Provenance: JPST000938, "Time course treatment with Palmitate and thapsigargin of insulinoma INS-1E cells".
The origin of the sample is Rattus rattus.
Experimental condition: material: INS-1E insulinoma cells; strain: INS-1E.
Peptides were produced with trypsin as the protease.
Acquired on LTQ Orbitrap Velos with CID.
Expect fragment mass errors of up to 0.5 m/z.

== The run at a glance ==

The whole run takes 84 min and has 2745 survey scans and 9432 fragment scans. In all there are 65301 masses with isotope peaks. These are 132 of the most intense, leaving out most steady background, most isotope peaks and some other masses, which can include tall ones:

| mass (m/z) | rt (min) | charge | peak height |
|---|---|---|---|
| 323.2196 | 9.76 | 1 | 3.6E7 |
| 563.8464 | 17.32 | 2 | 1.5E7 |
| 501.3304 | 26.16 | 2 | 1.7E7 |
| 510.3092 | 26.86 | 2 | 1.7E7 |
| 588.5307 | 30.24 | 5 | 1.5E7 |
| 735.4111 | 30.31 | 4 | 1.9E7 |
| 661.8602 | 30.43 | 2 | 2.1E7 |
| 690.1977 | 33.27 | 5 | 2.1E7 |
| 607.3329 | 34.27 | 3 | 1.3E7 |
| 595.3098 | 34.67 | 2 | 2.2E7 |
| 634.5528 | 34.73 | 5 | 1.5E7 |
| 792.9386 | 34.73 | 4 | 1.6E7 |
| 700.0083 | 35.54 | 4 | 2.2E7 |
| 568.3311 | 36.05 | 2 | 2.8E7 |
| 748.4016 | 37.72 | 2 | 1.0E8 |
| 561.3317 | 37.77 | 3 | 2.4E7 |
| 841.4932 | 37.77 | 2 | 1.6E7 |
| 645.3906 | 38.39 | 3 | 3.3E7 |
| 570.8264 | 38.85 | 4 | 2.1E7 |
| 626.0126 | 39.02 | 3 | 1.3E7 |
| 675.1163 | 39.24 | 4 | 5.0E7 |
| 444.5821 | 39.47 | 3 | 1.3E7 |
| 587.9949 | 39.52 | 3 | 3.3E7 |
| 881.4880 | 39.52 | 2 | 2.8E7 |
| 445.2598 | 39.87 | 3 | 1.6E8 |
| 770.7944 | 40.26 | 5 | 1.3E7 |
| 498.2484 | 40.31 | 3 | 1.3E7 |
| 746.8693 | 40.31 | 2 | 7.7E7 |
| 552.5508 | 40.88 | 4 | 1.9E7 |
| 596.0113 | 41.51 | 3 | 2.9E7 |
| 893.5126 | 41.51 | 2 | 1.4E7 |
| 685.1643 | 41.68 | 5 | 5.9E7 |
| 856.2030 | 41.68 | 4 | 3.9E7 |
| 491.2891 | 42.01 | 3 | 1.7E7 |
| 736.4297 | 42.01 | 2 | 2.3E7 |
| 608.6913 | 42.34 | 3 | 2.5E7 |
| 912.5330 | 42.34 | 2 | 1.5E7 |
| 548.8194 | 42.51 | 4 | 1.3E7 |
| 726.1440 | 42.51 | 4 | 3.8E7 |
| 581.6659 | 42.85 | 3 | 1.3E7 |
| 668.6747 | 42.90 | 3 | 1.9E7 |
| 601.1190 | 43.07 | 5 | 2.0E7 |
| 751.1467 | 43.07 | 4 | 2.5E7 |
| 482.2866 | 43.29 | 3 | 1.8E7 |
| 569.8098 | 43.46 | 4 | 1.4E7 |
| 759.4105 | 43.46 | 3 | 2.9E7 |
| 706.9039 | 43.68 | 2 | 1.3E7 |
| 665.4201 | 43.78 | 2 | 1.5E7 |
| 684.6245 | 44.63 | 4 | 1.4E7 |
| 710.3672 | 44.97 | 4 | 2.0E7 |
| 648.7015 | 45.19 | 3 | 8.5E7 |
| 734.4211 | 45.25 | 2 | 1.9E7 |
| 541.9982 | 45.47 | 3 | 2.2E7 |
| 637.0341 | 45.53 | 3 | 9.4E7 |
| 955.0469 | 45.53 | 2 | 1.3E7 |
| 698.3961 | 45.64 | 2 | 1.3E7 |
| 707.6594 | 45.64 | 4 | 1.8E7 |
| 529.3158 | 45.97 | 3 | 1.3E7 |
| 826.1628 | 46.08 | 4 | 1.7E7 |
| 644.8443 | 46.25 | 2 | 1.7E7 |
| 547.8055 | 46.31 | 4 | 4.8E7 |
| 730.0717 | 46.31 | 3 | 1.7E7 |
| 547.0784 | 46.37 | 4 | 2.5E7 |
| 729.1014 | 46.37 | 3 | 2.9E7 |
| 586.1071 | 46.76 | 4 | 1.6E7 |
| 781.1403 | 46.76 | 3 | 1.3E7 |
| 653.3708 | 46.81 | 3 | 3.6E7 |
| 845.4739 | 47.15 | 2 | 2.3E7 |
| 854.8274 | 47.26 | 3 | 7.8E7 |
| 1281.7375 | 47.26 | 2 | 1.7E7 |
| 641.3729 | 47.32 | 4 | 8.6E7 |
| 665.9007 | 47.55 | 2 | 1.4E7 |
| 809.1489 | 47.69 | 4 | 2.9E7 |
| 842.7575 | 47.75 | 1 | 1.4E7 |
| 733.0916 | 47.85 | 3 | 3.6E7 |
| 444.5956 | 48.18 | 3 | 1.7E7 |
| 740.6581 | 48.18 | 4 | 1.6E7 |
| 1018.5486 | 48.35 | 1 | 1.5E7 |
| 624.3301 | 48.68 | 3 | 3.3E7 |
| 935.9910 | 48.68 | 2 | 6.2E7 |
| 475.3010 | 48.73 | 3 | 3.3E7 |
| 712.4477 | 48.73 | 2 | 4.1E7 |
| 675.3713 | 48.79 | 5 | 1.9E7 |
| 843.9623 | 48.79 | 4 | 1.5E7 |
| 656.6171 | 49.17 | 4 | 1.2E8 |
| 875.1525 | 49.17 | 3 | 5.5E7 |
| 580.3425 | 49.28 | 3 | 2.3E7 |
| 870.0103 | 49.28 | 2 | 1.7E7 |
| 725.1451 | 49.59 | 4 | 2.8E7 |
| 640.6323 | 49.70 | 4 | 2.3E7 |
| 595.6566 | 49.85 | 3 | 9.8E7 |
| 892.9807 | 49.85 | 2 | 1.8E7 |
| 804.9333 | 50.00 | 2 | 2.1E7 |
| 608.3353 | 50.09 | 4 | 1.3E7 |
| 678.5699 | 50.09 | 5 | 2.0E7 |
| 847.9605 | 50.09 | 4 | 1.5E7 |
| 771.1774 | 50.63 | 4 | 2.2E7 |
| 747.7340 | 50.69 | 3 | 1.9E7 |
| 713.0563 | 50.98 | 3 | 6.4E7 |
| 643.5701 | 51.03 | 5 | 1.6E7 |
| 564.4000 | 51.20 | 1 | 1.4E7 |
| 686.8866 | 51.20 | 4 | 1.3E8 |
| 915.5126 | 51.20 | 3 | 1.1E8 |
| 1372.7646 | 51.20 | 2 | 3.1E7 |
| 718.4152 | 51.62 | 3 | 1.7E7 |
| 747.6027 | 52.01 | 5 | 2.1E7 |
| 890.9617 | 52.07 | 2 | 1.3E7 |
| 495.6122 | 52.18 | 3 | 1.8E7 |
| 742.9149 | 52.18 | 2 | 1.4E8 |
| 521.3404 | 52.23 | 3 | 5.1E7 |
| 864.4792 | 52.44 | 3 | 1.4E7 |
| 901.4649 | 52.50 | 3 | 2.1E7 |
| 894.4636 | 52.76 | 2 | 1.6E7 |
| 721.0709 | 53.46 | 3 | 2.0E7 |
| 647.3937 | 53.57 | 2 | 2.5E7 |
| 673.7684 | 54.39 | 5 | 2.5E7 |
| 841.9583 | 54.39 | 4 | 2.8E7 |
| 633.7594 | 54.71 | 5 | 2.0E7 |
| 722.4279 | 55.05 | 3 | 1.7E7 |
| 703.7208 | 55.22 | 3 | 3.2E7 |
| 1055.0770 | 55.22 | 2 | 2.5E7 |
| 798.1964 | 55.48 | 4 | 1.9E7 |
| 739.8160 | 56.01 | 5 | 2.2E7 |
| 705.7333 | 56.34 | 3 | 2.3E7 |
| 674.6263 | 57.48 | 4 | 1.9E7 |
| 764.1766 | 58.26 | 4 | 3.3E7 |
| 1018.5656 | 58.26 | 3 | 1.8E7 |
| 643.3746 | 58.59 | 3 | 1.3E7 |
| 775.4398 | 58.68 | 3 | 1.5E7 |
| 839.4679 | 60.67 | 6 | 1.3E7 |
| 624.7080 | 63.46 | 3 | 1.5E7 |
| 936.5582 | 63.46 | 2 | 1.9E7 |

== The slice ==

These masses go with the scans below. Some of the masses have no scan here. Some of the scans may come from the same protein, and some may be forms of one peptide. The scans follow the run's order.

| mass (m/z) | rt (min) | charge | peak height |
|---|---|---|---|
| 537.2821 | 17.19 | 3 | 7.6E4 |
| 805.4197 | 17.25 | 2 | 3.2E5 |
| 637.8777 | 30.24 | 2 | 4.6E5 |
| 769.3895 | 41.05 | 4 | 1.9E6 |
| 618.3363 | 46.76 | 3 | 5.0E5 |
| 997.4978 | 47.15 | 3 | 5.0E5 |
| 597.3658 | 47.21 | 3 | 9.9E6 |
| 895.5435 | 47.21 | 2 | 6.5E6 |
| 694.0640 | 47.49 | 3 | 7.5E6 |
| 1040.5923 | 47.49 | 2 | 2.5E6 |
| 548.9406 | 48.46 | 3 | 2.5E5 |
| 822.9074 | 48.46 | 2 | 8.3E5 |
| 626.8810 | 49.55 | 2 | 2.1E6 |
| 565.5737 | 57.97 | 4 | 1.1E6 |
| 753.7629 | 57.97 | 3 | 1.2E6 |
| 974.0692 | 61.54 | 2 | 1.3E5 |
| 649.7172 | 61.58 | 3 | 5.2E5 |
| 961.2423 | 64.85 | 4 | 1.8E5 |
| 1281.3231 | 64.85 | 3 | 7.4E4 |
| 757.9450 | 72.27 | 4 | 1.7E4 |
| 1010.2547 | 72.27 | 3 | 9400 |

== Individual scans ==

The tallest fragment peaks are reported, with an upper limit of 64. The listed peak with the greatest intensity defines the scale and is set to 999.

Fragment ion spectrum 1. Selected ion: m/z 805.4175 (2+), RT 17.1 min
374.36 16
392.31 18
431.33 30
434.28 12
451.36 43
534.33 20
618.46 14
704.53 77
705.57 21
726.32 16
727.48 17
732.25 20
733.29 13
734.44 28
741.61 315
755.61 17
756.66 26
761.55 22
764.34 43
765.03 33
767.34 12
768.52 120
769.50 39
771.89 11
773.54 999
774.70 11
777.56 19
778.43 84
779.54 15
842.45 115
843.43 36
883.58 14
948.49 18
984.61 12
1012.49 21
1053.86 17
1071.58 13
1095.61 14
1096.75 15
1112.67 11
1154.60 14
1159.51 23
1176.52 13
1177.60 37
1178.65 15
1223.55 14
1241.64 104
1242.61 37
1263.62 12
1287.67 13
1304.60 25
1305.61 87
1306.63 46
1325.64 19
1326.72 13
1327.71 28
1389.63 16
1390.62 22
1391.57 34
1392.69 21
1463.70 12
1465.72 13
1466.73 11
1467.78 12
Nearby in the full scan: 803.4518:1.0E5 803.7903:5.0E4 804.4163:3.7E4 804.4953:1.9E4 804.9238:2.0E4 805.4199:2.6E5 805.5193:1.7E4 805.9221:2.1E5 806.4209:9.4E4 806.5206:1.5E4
Call: (itraq8)-SM(ox)STDGLM(ox)K(itraq8)
Chance of being right: 0.90
Runners-up: -
Protein: Citrate synthase, mitochondrial (Cs, Q8VHF5, Rattus norvegicus)
Fragment assignments: 451.36 [y1]; 768.52 [y4]; 769.50 [y4 isotope]; 842.45 [b5]; 843.43 [b5 isotope]; 1012.49 [b7]; 1159.51 [b8]

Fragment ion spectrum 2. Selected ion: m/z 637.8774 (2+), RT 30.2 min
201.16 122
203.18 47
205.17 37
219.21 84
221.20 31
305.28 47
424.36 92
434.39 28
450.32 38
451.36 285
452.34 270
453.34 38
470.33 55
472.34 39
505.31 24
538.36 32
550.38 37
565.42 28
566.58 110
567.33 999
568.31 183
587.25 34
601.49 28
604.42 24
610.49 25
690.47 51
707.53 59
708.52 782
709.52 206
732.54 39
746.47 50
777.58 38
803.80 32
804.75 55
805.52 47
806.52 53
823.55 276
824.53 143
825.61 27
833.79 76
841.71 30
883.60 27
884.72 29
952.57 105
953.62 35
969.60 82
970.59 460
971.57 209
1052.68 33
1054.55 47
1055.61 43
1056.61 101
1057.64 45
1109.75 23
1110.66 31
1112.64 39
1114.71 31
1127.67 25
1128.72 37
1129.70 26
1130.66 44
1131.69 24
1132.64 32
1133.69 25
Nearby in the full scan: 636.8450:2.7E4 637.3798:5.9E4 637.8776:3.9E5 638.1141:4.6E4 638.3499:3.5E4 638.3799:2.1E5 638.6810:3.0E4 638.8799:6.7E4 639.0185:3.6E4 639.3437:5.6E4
Call: (ac)-GFGFILFK(itraq8)
Chance of being right: 0.50
Runners-up: -
Protein: Heterogeneous nuclear ribonucleoprotein A/B (Hnrnpab, A6HE59, Rattus norvegicus), if the peptide is right
Fragment assignments: 219.21 [a2]; 451.36 [y1]

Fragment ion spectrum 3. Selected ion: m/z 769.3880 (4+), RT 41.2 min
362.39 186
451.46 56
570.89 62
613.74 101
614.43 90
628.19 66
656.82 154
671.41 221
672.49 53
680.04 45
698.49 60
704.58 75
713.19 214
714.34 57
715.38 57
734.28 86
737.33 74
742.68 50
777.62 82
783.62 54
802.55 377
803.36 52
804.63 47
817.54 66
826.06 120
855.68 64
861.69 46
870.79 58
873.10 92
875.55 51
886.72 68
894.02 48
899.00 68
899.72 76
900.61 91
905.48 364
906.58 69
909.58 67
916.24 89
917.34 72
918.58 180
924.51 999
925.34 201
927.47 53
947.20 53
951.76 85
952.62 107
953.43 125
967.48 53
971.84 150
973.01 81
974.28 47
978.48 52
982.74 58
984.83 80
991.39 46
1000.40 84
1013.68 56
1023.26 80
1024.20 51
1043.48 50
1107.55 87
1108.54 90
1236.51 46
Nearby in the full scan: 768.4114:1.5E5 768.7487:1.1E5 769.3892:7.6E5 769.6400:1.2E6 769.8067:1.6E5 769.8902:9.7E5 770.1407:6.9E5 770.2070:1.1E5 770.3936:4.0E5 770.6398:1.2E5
Call: (itraq8)-GPPDFSSDEEREPTPVLGSGASVGR(me)GR
Chance of being right: 0.80
Runners-up: (itraq8)-GPPDFSSDEEREPTPVLGSGASVGRGR(me) [0.10]
Protein: Solute carrier family 25 member 3 (Tmpo, A0A8I6AFR4, Rattus norvegicus)
Fragment assignments, assuming the first: 362.39 [b1]; 613.74 [y13²⁺ or y18³⁺]; 656.82 [y19³⁺]; 671.41 [b4]; 672.49 [b4 isotope]; 698.49 [y7-H2O]; 713.19 [y15²⁺]; 777.62 [y16²⁺]; 802.55 [y23³⁺]; 826.06 [b12²⁺]; 855.68 [y17²⁺]; 873.10 [y25³⁺]; 900.61 [y10-NH3]; 905.48 [b6]; 906.58 [b6 isotope]; 916.24 [b14-H2O²⁺]; 924.51 [b14²⁺]; 984.83 [y19²⁺]; 1023.26 [b16²⁺]; 1107.55 [b8]; 1108.54 [b18²⁺]; 1236.51 [b9]

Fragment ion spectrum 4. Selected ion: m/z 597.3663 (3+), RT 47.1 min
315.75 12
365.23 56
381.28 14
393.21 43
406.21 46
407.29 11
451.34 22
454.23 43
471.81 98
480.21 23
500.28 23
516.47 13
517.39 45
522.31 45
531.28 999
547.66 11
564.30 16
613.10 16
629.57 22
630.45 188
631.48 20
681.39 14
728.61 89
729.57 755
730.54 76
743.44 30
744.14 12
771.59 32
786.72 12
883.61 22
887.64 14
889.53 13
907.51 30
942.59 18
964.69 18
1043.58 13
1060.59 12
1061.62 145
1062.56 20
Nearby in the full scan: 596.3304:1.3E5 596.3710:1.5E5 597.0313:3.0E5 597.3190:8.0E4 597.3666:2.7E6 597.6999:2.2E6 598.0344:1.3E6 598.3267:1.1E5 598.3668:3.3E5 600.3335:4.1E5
Call: (itraq8)-VLLVPGPEK(itraq8)ET
Chance of being right: 0.99
Runners-up: -
Protein: Synaptic vesicle membrane protein VAT-1 homolog (Vat1, Q3MIE4, Rattus norvegicus)
Fragment assignments: 454.23 [y5²⁺]; 517.39 [b2]; 522.31 [y7-H2O²⁺]; 531.28 [y7²⁺]; 630.45 [b3]; 631.48 [b3 isotope]; 729.57 [b4]; 730.54 [b4 isotope]; 771.59 [b9²⁺]; 883.61 [b6]; 907.51 [y5]; 1061.62 [y7]; 1062.56 [y7 isotope]

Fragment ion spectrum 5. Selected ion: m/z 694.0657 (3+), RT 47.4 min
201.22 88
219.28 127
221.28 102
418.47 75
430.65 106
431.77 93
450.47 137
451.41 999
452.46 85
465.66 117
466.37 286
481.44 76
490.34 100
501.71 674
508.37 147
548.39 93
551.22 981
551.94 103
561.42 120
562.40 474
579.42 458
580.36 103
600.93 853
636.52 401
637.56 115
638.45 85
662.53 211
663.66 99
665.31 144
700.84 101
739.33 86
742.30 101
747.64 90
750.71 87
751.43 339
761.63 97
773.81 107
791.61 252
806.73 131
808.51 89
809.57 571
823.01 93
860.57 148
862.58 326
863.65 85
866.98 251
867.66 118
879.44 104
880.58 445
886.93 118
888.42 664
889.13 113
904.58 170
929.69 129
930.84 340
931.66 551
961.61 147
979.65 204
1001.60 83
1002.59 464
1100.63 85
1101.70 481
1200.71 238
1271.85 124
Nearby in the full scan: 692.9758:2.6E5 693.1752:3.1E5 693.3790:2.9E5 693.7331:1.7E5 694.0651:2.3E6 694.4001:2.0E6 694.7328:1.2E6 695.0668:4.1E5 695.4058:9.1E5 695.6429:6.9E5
Call: (itraq8)-ANEQLAAVVAETQK(itraq8)
Chance of being right: 0.99
Runners-up: -
Protein: Arginase-1 (Arg1, P07824, Rattus norvegicus)
Fragment assignments: 451.41 [y1]; 452.46 [y1 isotope]; 481.44 [y6-H2O²⁺]; 490.34 [b2]; 501.71 [b7²⁺]; 551.22 [b8²⁺]; 561.42 [y2-H2O]; 562.40 [y2-NH3]; 579.42 [y2]; 580.36 [y2 isotope]; 600.93 [b9²⁺]; 636.52 [b10²⁺]; 662.53 [y3-H2O]; 663.66 [y3-H2O isotope]; 700.84 [b11²⁺]; 751.43 [b12²⁺]; 806.73 [b13-H2O²⁺]; 809.57 [y4]; 860.57 [b5]; 862.58 [y5-H2O]; 863.65 [y5-H2O isotope]; 880.58 [y5]; 931.66 [b6]; 961.61 [y6-H2O]; 979.65 [y6]; 1002.59 [b7]; 1101.70 [b8]; 1200.71 [b9]; 1271.85 [b10]

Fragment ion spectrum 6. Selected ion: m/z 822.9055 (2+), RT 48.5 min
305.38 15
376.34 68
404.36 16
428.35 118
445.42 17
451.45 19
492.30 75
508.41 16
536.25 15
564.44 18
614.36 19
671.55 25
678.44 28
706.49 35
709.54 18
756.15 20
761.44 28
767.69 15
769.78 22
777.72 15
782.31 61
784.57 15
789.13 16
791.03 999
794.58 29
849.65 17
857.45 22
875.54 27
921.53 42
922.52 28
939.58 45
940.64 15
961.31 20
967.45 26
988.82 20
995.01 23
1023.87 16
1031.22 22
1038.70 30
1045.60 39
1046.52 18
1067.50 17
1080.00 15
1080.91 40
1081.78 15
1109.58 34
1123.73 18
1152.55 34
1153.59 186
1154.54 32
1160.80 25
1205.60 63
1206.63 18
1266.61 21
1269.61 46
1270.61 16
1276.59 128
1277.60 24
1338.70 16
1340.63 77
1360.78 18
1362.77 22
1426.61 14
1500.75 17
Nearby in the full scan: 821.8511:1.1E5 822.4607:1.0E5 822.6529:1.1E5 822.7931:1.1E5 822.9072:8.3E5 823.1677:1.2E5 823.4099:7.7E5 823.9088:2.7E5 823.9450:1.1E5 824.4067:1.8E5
Call: (itraq8)-AC(cam)GLNFADLM(ox)GR
Chance of being right: 0.99
Runners-up: -
Protein: Synaptic vesicle membrane protein VAT-1 homolog (Vat1, Q3MIE4, Rattus norvegicus)
Fragment assignments: 376.34 [b1]; 492.30 [y4]; 706.49 [b4]; 921.53 [y8-H2O]; 967.45 [b6]; 1038.70 [b7]; 1109.58 [y10]; 1153.59 [b8]; 1154.54 [b8 isotope]; 1266.61 [b9]; 1269.61 [y11]; 1270.61 [y11 isotope]

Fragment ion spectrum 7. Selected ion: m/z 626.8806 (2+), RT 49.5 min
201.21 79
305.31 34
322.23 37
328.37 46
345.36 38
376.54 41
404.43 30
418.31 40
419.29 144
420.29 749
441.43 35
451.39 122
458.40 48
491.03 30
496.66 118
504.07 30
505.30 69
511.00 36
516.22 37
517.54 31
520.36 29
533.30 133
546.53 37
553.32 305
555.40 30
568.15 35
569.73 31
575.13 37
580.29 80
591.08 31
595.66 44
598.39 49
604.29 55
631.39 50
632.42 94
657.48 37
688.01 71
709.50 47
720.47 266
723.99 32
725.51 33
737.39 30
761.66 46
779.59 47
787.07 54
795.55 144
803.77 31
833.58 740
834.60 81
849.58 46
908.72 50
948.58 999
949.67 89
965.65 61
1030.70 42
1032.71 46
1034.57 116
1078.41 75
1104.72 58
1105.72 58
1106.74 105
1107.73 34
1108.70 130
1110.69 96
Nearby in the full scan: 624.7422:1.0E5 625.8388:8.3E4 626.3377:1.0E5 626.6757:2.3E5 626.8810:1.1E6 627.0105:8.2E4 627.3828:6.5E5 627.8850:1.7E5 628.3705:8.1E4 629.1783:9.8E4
Call: (itraq8)-DIVYIGLR
Chance of being right: 0.99
Runners-up: -
Protein: Arginase-1 (Arg1, P07824, Rattus norvegicus)
Fragment assignments: 345.36 [y3]; 420.29 [b1]; 458.40 [y4]; 505.30 [a2]; 533.30 [b2]; 632.42 [b3]; 720.47 [y6]; 795.55 [b4]; 833.58 [y7]; 834.60 [y7 isotope]; 908.72 [b5]; 965.65 [b6]

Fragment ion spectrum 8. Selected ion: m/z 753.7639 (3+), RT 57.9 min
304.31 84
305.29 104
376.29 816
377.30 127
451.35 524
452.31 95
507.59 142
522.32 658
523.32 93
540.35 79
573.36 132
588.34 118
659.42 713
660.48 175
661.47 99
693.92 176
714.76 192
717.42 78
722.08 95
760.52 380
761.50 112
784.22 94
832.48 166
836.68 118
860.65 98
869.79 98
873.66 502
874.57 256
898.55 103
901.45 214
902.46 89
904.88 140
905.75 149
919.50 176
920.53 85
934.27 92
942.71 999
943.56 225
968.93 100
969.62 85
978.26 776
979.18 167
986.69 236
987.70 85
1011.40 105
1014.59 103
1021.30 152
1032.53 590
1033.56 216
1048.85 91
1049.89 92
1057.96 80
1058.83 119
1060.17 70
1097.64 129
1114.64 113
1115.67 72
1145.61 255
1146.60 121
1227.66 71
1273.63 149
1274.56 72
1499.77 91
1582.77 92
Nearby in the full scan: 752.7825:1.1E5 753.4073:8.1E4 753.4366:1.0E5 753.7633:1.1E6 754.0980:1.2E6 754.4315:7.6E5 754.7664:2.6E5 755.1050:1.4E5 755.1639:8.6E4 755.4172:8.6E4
Call: (itraq8)-APDEDSLIQLLTHAK(itraq8)
Chance of being right: 0.99
Runners-up: -
Protein: Peptidyl-tRNA hydrolase 2, mitochondrial (Ptrh2, F6S1A7, Rattus norvegicus)
Fragment assignments: 376.29 [b1]; 377.30 [b1 isotope]; 451.35 [y1]; 452.31 [y1 isotope]; 522.32 [y2]; 523.32 [y2 isotope]; 573.36 [b8²⁺]; 588.34 [b3]; 659.42 [y3]; 660.48 [y3 isotope]; 693.92 [b10²⁺]; 714.76 [y10²⁺]; 717.42 [b4]; 760.52 [y4]; 761.50 [y4 isotope]; 832.48 [b5]; 836.68 [y12²⁺]; 860.65 [b13-H2O²⁺]; 869.79 [b13²⁺]; 873.66 [y5]; 874.57 [y5 isotope]; 901.45 [b6-H2O]; 902.46 [b6-H2O isotope]; 904.88 [b14²⁺]; 919.50 [b6]; 920.53 [b6 isotope]; 942.71 [y14²⁺]; 969.62 [y6-NH3]; 986.69 [y6]; 987.70 [y6 isotope]; 1032.53 [b7]; 1033.56 [b7 isotope]; 1114.64 [y7]; 1115.67 [y7 isotope]; 1145.61 [b8]; 1146.60 [b8 isotope]; 1227.66 [y8]; 1273.63 [b9]; 1274.56 [b9 isotope]; 1499.77 [b11]

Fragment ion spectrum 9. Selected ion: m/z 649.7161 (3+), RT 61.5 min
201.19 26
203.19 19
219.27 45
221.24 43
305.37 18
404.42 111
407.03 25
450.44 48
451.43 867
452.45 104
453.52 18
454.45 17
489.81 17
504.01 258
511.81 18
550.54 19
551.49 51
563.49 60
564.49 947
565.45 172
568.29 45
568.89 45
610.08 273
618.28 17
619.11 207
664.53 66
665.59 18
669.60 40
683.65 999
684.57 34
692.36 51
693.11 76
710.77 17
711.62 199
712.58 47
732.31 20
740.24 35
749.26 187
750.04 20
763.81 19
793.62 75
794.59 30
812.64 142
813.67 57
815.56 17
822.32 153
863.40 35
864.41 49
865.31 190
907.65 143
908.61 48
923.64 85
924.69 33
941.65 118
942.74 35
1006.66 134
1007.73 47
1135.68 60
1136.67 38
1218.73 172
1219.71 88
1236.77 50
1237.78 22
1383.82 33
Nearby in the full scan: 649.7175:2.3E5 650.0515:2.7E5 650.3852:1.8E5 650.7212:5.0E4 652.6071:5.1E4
Call: (itraq8)-VFLENVETFIK(itraq8)
Chance of being right: 0.99
Runners-up: -
Protein: Elongator complex protein 1 (Elp1, Q8VHU4, Rattus norvegicus)
Fragment assignments: 404.42 [b1]; 407.03 [y4²⁺]; 451.43 [y1]; 452.45 [y1 isotope]; 504.01 [b6²⁺]; 551.49 [b2]; 564.49 [y2]; 565.45 [y2 isotope]; 610.08 [b8-H2O²⁺]; 619.11 [b8²⁺]; 664.53 [b3]; 665.59 [b3 isotope]; 683.65 [b9-H2O²⁺]; 711.62 [y3]; 712.58 [y3 isotope]; 740.24 [b10-H2O²⁺]; 749.26 [b10²⁺]; 793.62 [b4]; 812.64 [y4]; 813.67 [y4 isotope]; 907.65 [b5]; 908.61 [b5 isotope]; 923.64 [y5-H2O]; 924.69 [y5-H2O isotope]; 941.65 [y5]; 942.74 [y5 isotope]; 1006.66 [b6]; 1007.73 [b6 isotope]; 1135.68 [b7]; 1136.67 [b7 isotope]; 1218.73 [b8-H2O]; 1219.71 [b8-H2O isotope]; 1236.77 [b8]; 1237.78 [b8 isotope]; 1383.82 [b9]

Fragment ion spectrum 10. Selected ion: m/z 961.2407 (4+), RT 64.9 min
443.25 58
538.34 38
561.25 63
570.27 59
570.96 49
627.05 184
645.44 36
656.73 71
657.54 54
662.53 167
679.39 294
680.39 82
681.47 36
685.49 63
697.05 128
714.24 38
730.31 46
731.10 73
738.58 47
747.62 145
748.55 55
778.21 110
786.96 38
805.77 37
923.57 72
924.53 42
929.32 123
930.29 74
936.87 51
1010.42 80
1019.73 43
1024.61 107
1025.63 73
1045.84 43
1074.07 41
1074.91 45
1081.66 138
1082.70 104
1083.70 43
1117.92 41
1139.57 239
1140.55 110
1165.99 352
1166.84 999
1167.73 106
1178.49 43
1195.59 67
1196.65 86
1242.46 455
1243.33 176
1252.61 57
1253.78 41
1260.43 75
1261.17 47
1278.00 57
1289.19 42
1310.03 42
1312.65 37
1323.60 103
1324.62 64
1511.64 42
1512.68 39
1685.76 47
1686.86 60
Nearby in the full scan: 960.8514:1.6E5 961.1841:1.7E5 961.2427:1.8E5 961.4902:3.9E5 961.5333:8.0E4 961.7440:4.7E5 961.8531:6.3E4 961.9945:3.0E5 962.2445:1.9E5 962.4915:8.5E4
Call: (itraq8)-DC(cam)VPFSELASTPSGAFFQGISFPEISARPPLGR
Chance of being right: 0.90
Runners-up: -
Protein: Solute carrier family 25 member 3 (Tmpo, A0A8I6AFR4, Rattus norvegicus)
Fragment assignments: 627.05 [b8²⁺]; 662.53 [b9²⁺]; 679.39 [b3]; 680.39 [b3 isotope]; 778.21 [y22³⁺]; 923.57 [b5]; 924.53 [b5 isotope]; 1010.42 [b6]; 1045.84 [y19²⁺]; 1074.07 [y20²⁺]; 1117.92 [y21²⁺]; 1139.57 [b7]; 1140.55 [b7 isotope]; 1165.99 [y22²⁺]; 1252.61 [b8]; 1253.78 [b8 isotope]; 1260.43 [y24²⁺]; 1323.60 [b9]; 1324.62 [b9 isotope]; 1511.64 [b11]; 1512.68 [b11 isotope]

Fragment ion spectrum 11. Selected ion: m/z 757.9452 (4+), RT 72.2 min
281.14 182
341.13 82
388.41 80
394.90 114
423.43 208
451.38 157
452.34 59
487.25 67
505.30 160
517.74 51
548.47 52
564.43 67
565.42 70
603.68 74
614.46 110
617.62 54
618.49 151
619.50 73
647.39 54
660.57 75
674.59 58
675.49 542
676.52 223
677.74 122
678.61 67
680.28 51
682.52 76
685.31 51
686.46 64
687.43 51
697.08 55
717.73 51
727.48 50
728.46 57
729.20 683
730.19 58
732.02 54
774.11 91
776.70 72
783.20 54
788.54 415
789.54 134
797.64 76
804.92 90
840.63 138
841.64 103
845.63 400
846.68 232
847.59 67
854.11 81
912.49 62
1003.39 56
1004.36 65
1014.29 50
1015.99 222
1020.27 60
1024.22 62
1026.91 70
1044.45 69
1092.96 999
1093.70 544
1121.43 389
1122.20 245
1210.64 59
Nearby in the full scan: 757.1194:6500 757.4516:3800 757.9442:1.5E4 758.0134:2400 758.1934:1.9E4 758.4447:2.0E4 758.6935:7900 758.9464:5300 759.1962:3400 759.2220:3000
Call: (itraq8)-TVLGIGPGPVELIDEVTGHLK(itraq8)LY
Chance of being right: 0.99
Runners-up: -
Protein: Peptidyl-tRNA hydrolase 2, mitochondrial (Ptrh2, F6S1A7, Rattus norvegicus)
Fragment assignments: 394.90 [b5²⁺]; 423.43 [b6²⁺]; 505.30 [b2]; 618.49 [b3]; 619.50 [b3 isotope]; 675.49 [b4]; 676.52 [b4 isotope]; 682.52 [y9²⁺]; 727.48 [y3]; 729.20 [y17³⁺]; 788.54 [b5]; 789.54 [b5 isotope]; 840.63 [y4]; 845.63 [b6]; 846.68 [b6 isotope]; 1015.99 [y15²⁺]; 1092.96 [y17²⁺]; 1121.43 [y18²⁺]

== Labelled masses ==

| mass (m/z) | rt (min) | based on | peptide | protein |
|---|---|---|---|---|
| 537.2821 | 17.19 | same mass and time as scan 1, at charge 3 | (itraq8)-SM(ox)STDGLM(ox)K(itraq8) | Cs |
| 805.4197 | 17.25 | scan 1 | (itraq8)-SM(ox)STDGLM(ox)K(itraq8) | Cs |
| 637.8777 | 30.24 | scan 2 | (ac)-GFGFILFK(itraq8) (only a guess) | Hnrnpab, if the peptide is right |
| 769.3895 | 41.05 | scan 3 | (itraq8)-GPPDFSSDEEREPTPVLGSGASVGR(me)GR (site uncertain) | Tmpo |
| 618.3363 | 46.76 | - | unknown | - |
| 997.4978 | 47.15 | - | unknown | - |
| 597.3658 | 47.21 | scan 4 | (itraq8)-VLLVPGPEK(itraq8)ET | Vat1 |
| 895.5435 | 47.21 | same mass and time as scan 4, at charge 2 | (itraq8)-VLLVPGPEK(itraq8)ET | Vat1 |
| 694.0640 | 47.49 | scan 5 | (itraq8)-ANEQLAAVVAETQK(itraq8) | Arg1 |
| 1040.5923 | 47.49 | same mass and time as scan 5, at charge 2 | (itraq8)-ANEQLAAVVAETQK(itraq8) | Arg1 |
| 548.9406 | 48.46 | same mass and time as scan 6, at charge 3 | (itraq8)-AC(cam)GLNFADLM(ox)GR | Vat1 |
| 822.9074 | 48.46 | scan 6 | (itraq8)-AC(cam)GLNFADLM(ox)GR | Vat1 |
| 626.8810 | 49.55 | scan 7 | (itraq8)-DIVYIGLR | Arg1 |
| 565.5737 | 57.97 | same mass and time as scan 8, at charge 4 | (itraq8)-APDEDSLIQLLTHAK(itraq8) | Ptrh2 |
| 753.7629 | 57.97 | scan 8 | (itraq8)-APDEDSLIQLLTHAK(itraq8) | Ptrh2 |
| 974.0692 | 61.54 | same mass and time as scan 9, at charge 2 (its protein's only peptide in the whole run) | (itraq8)-VFLENVETFIK(itraq8) | Elp1 (rests on one peptide) |
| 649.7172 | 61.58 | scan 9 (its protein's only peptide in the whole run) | (itraq8)-VFLENVETFIK(itraq8) | Elp1 (rests on one peptide) |
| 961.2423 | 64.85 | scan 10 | (itraq8)-DC(cam)VPFSELASTPSGAFFQGISFPEISARPPLGR | Tmpo |
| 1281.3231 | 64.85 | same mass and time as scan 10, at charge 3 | (itraq8)-DC(cam)VPFSELASTPSGAFFQGISFPEISARPPLGR | Tmpo |
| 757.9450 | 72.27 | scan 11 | (itraq8)-TVLGIGPGPVELIDEVTGHLK(itraq8)LY | Ptrh2 |
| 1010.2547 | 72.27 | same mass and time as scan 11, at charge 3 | (itraq8)-TVLGIGPGPVELIDEVTGHLK(itraq8)LY | Ptrh2 |

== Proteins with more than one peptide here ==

- Scans 3 and 10: 2 peptides of Solute carrier family 25 member 3 (Tmpo, A0A8I6AFR4, Rattus norvegicus). These scans cover residues 61-87 and 201-233 of its 692 residues.
- Scans 4 and 6: 2 peptides of Synaptic vesicle membrane protein VAT-1 homolog (Vat1, Q3MIE4, Rattus norvegicus). These scans cover residues 96-107 and 394-404 of its 404 residues.
- Scans 5 and 7: 2 peptides of Arginase-1 (Arg1, P07824, Rattus norvegicus). These scans cover residues 76-89 and 173-180 of its 323 residues.
- Scans 8 and 11: 2 peptides of Peptidyl-tRNA hydrolase 2, mitochondrial (Ptrh2, F6S1A7, Rattus norvegicus). These scans cover residues 122-136 and 159-181 of its 181 residues.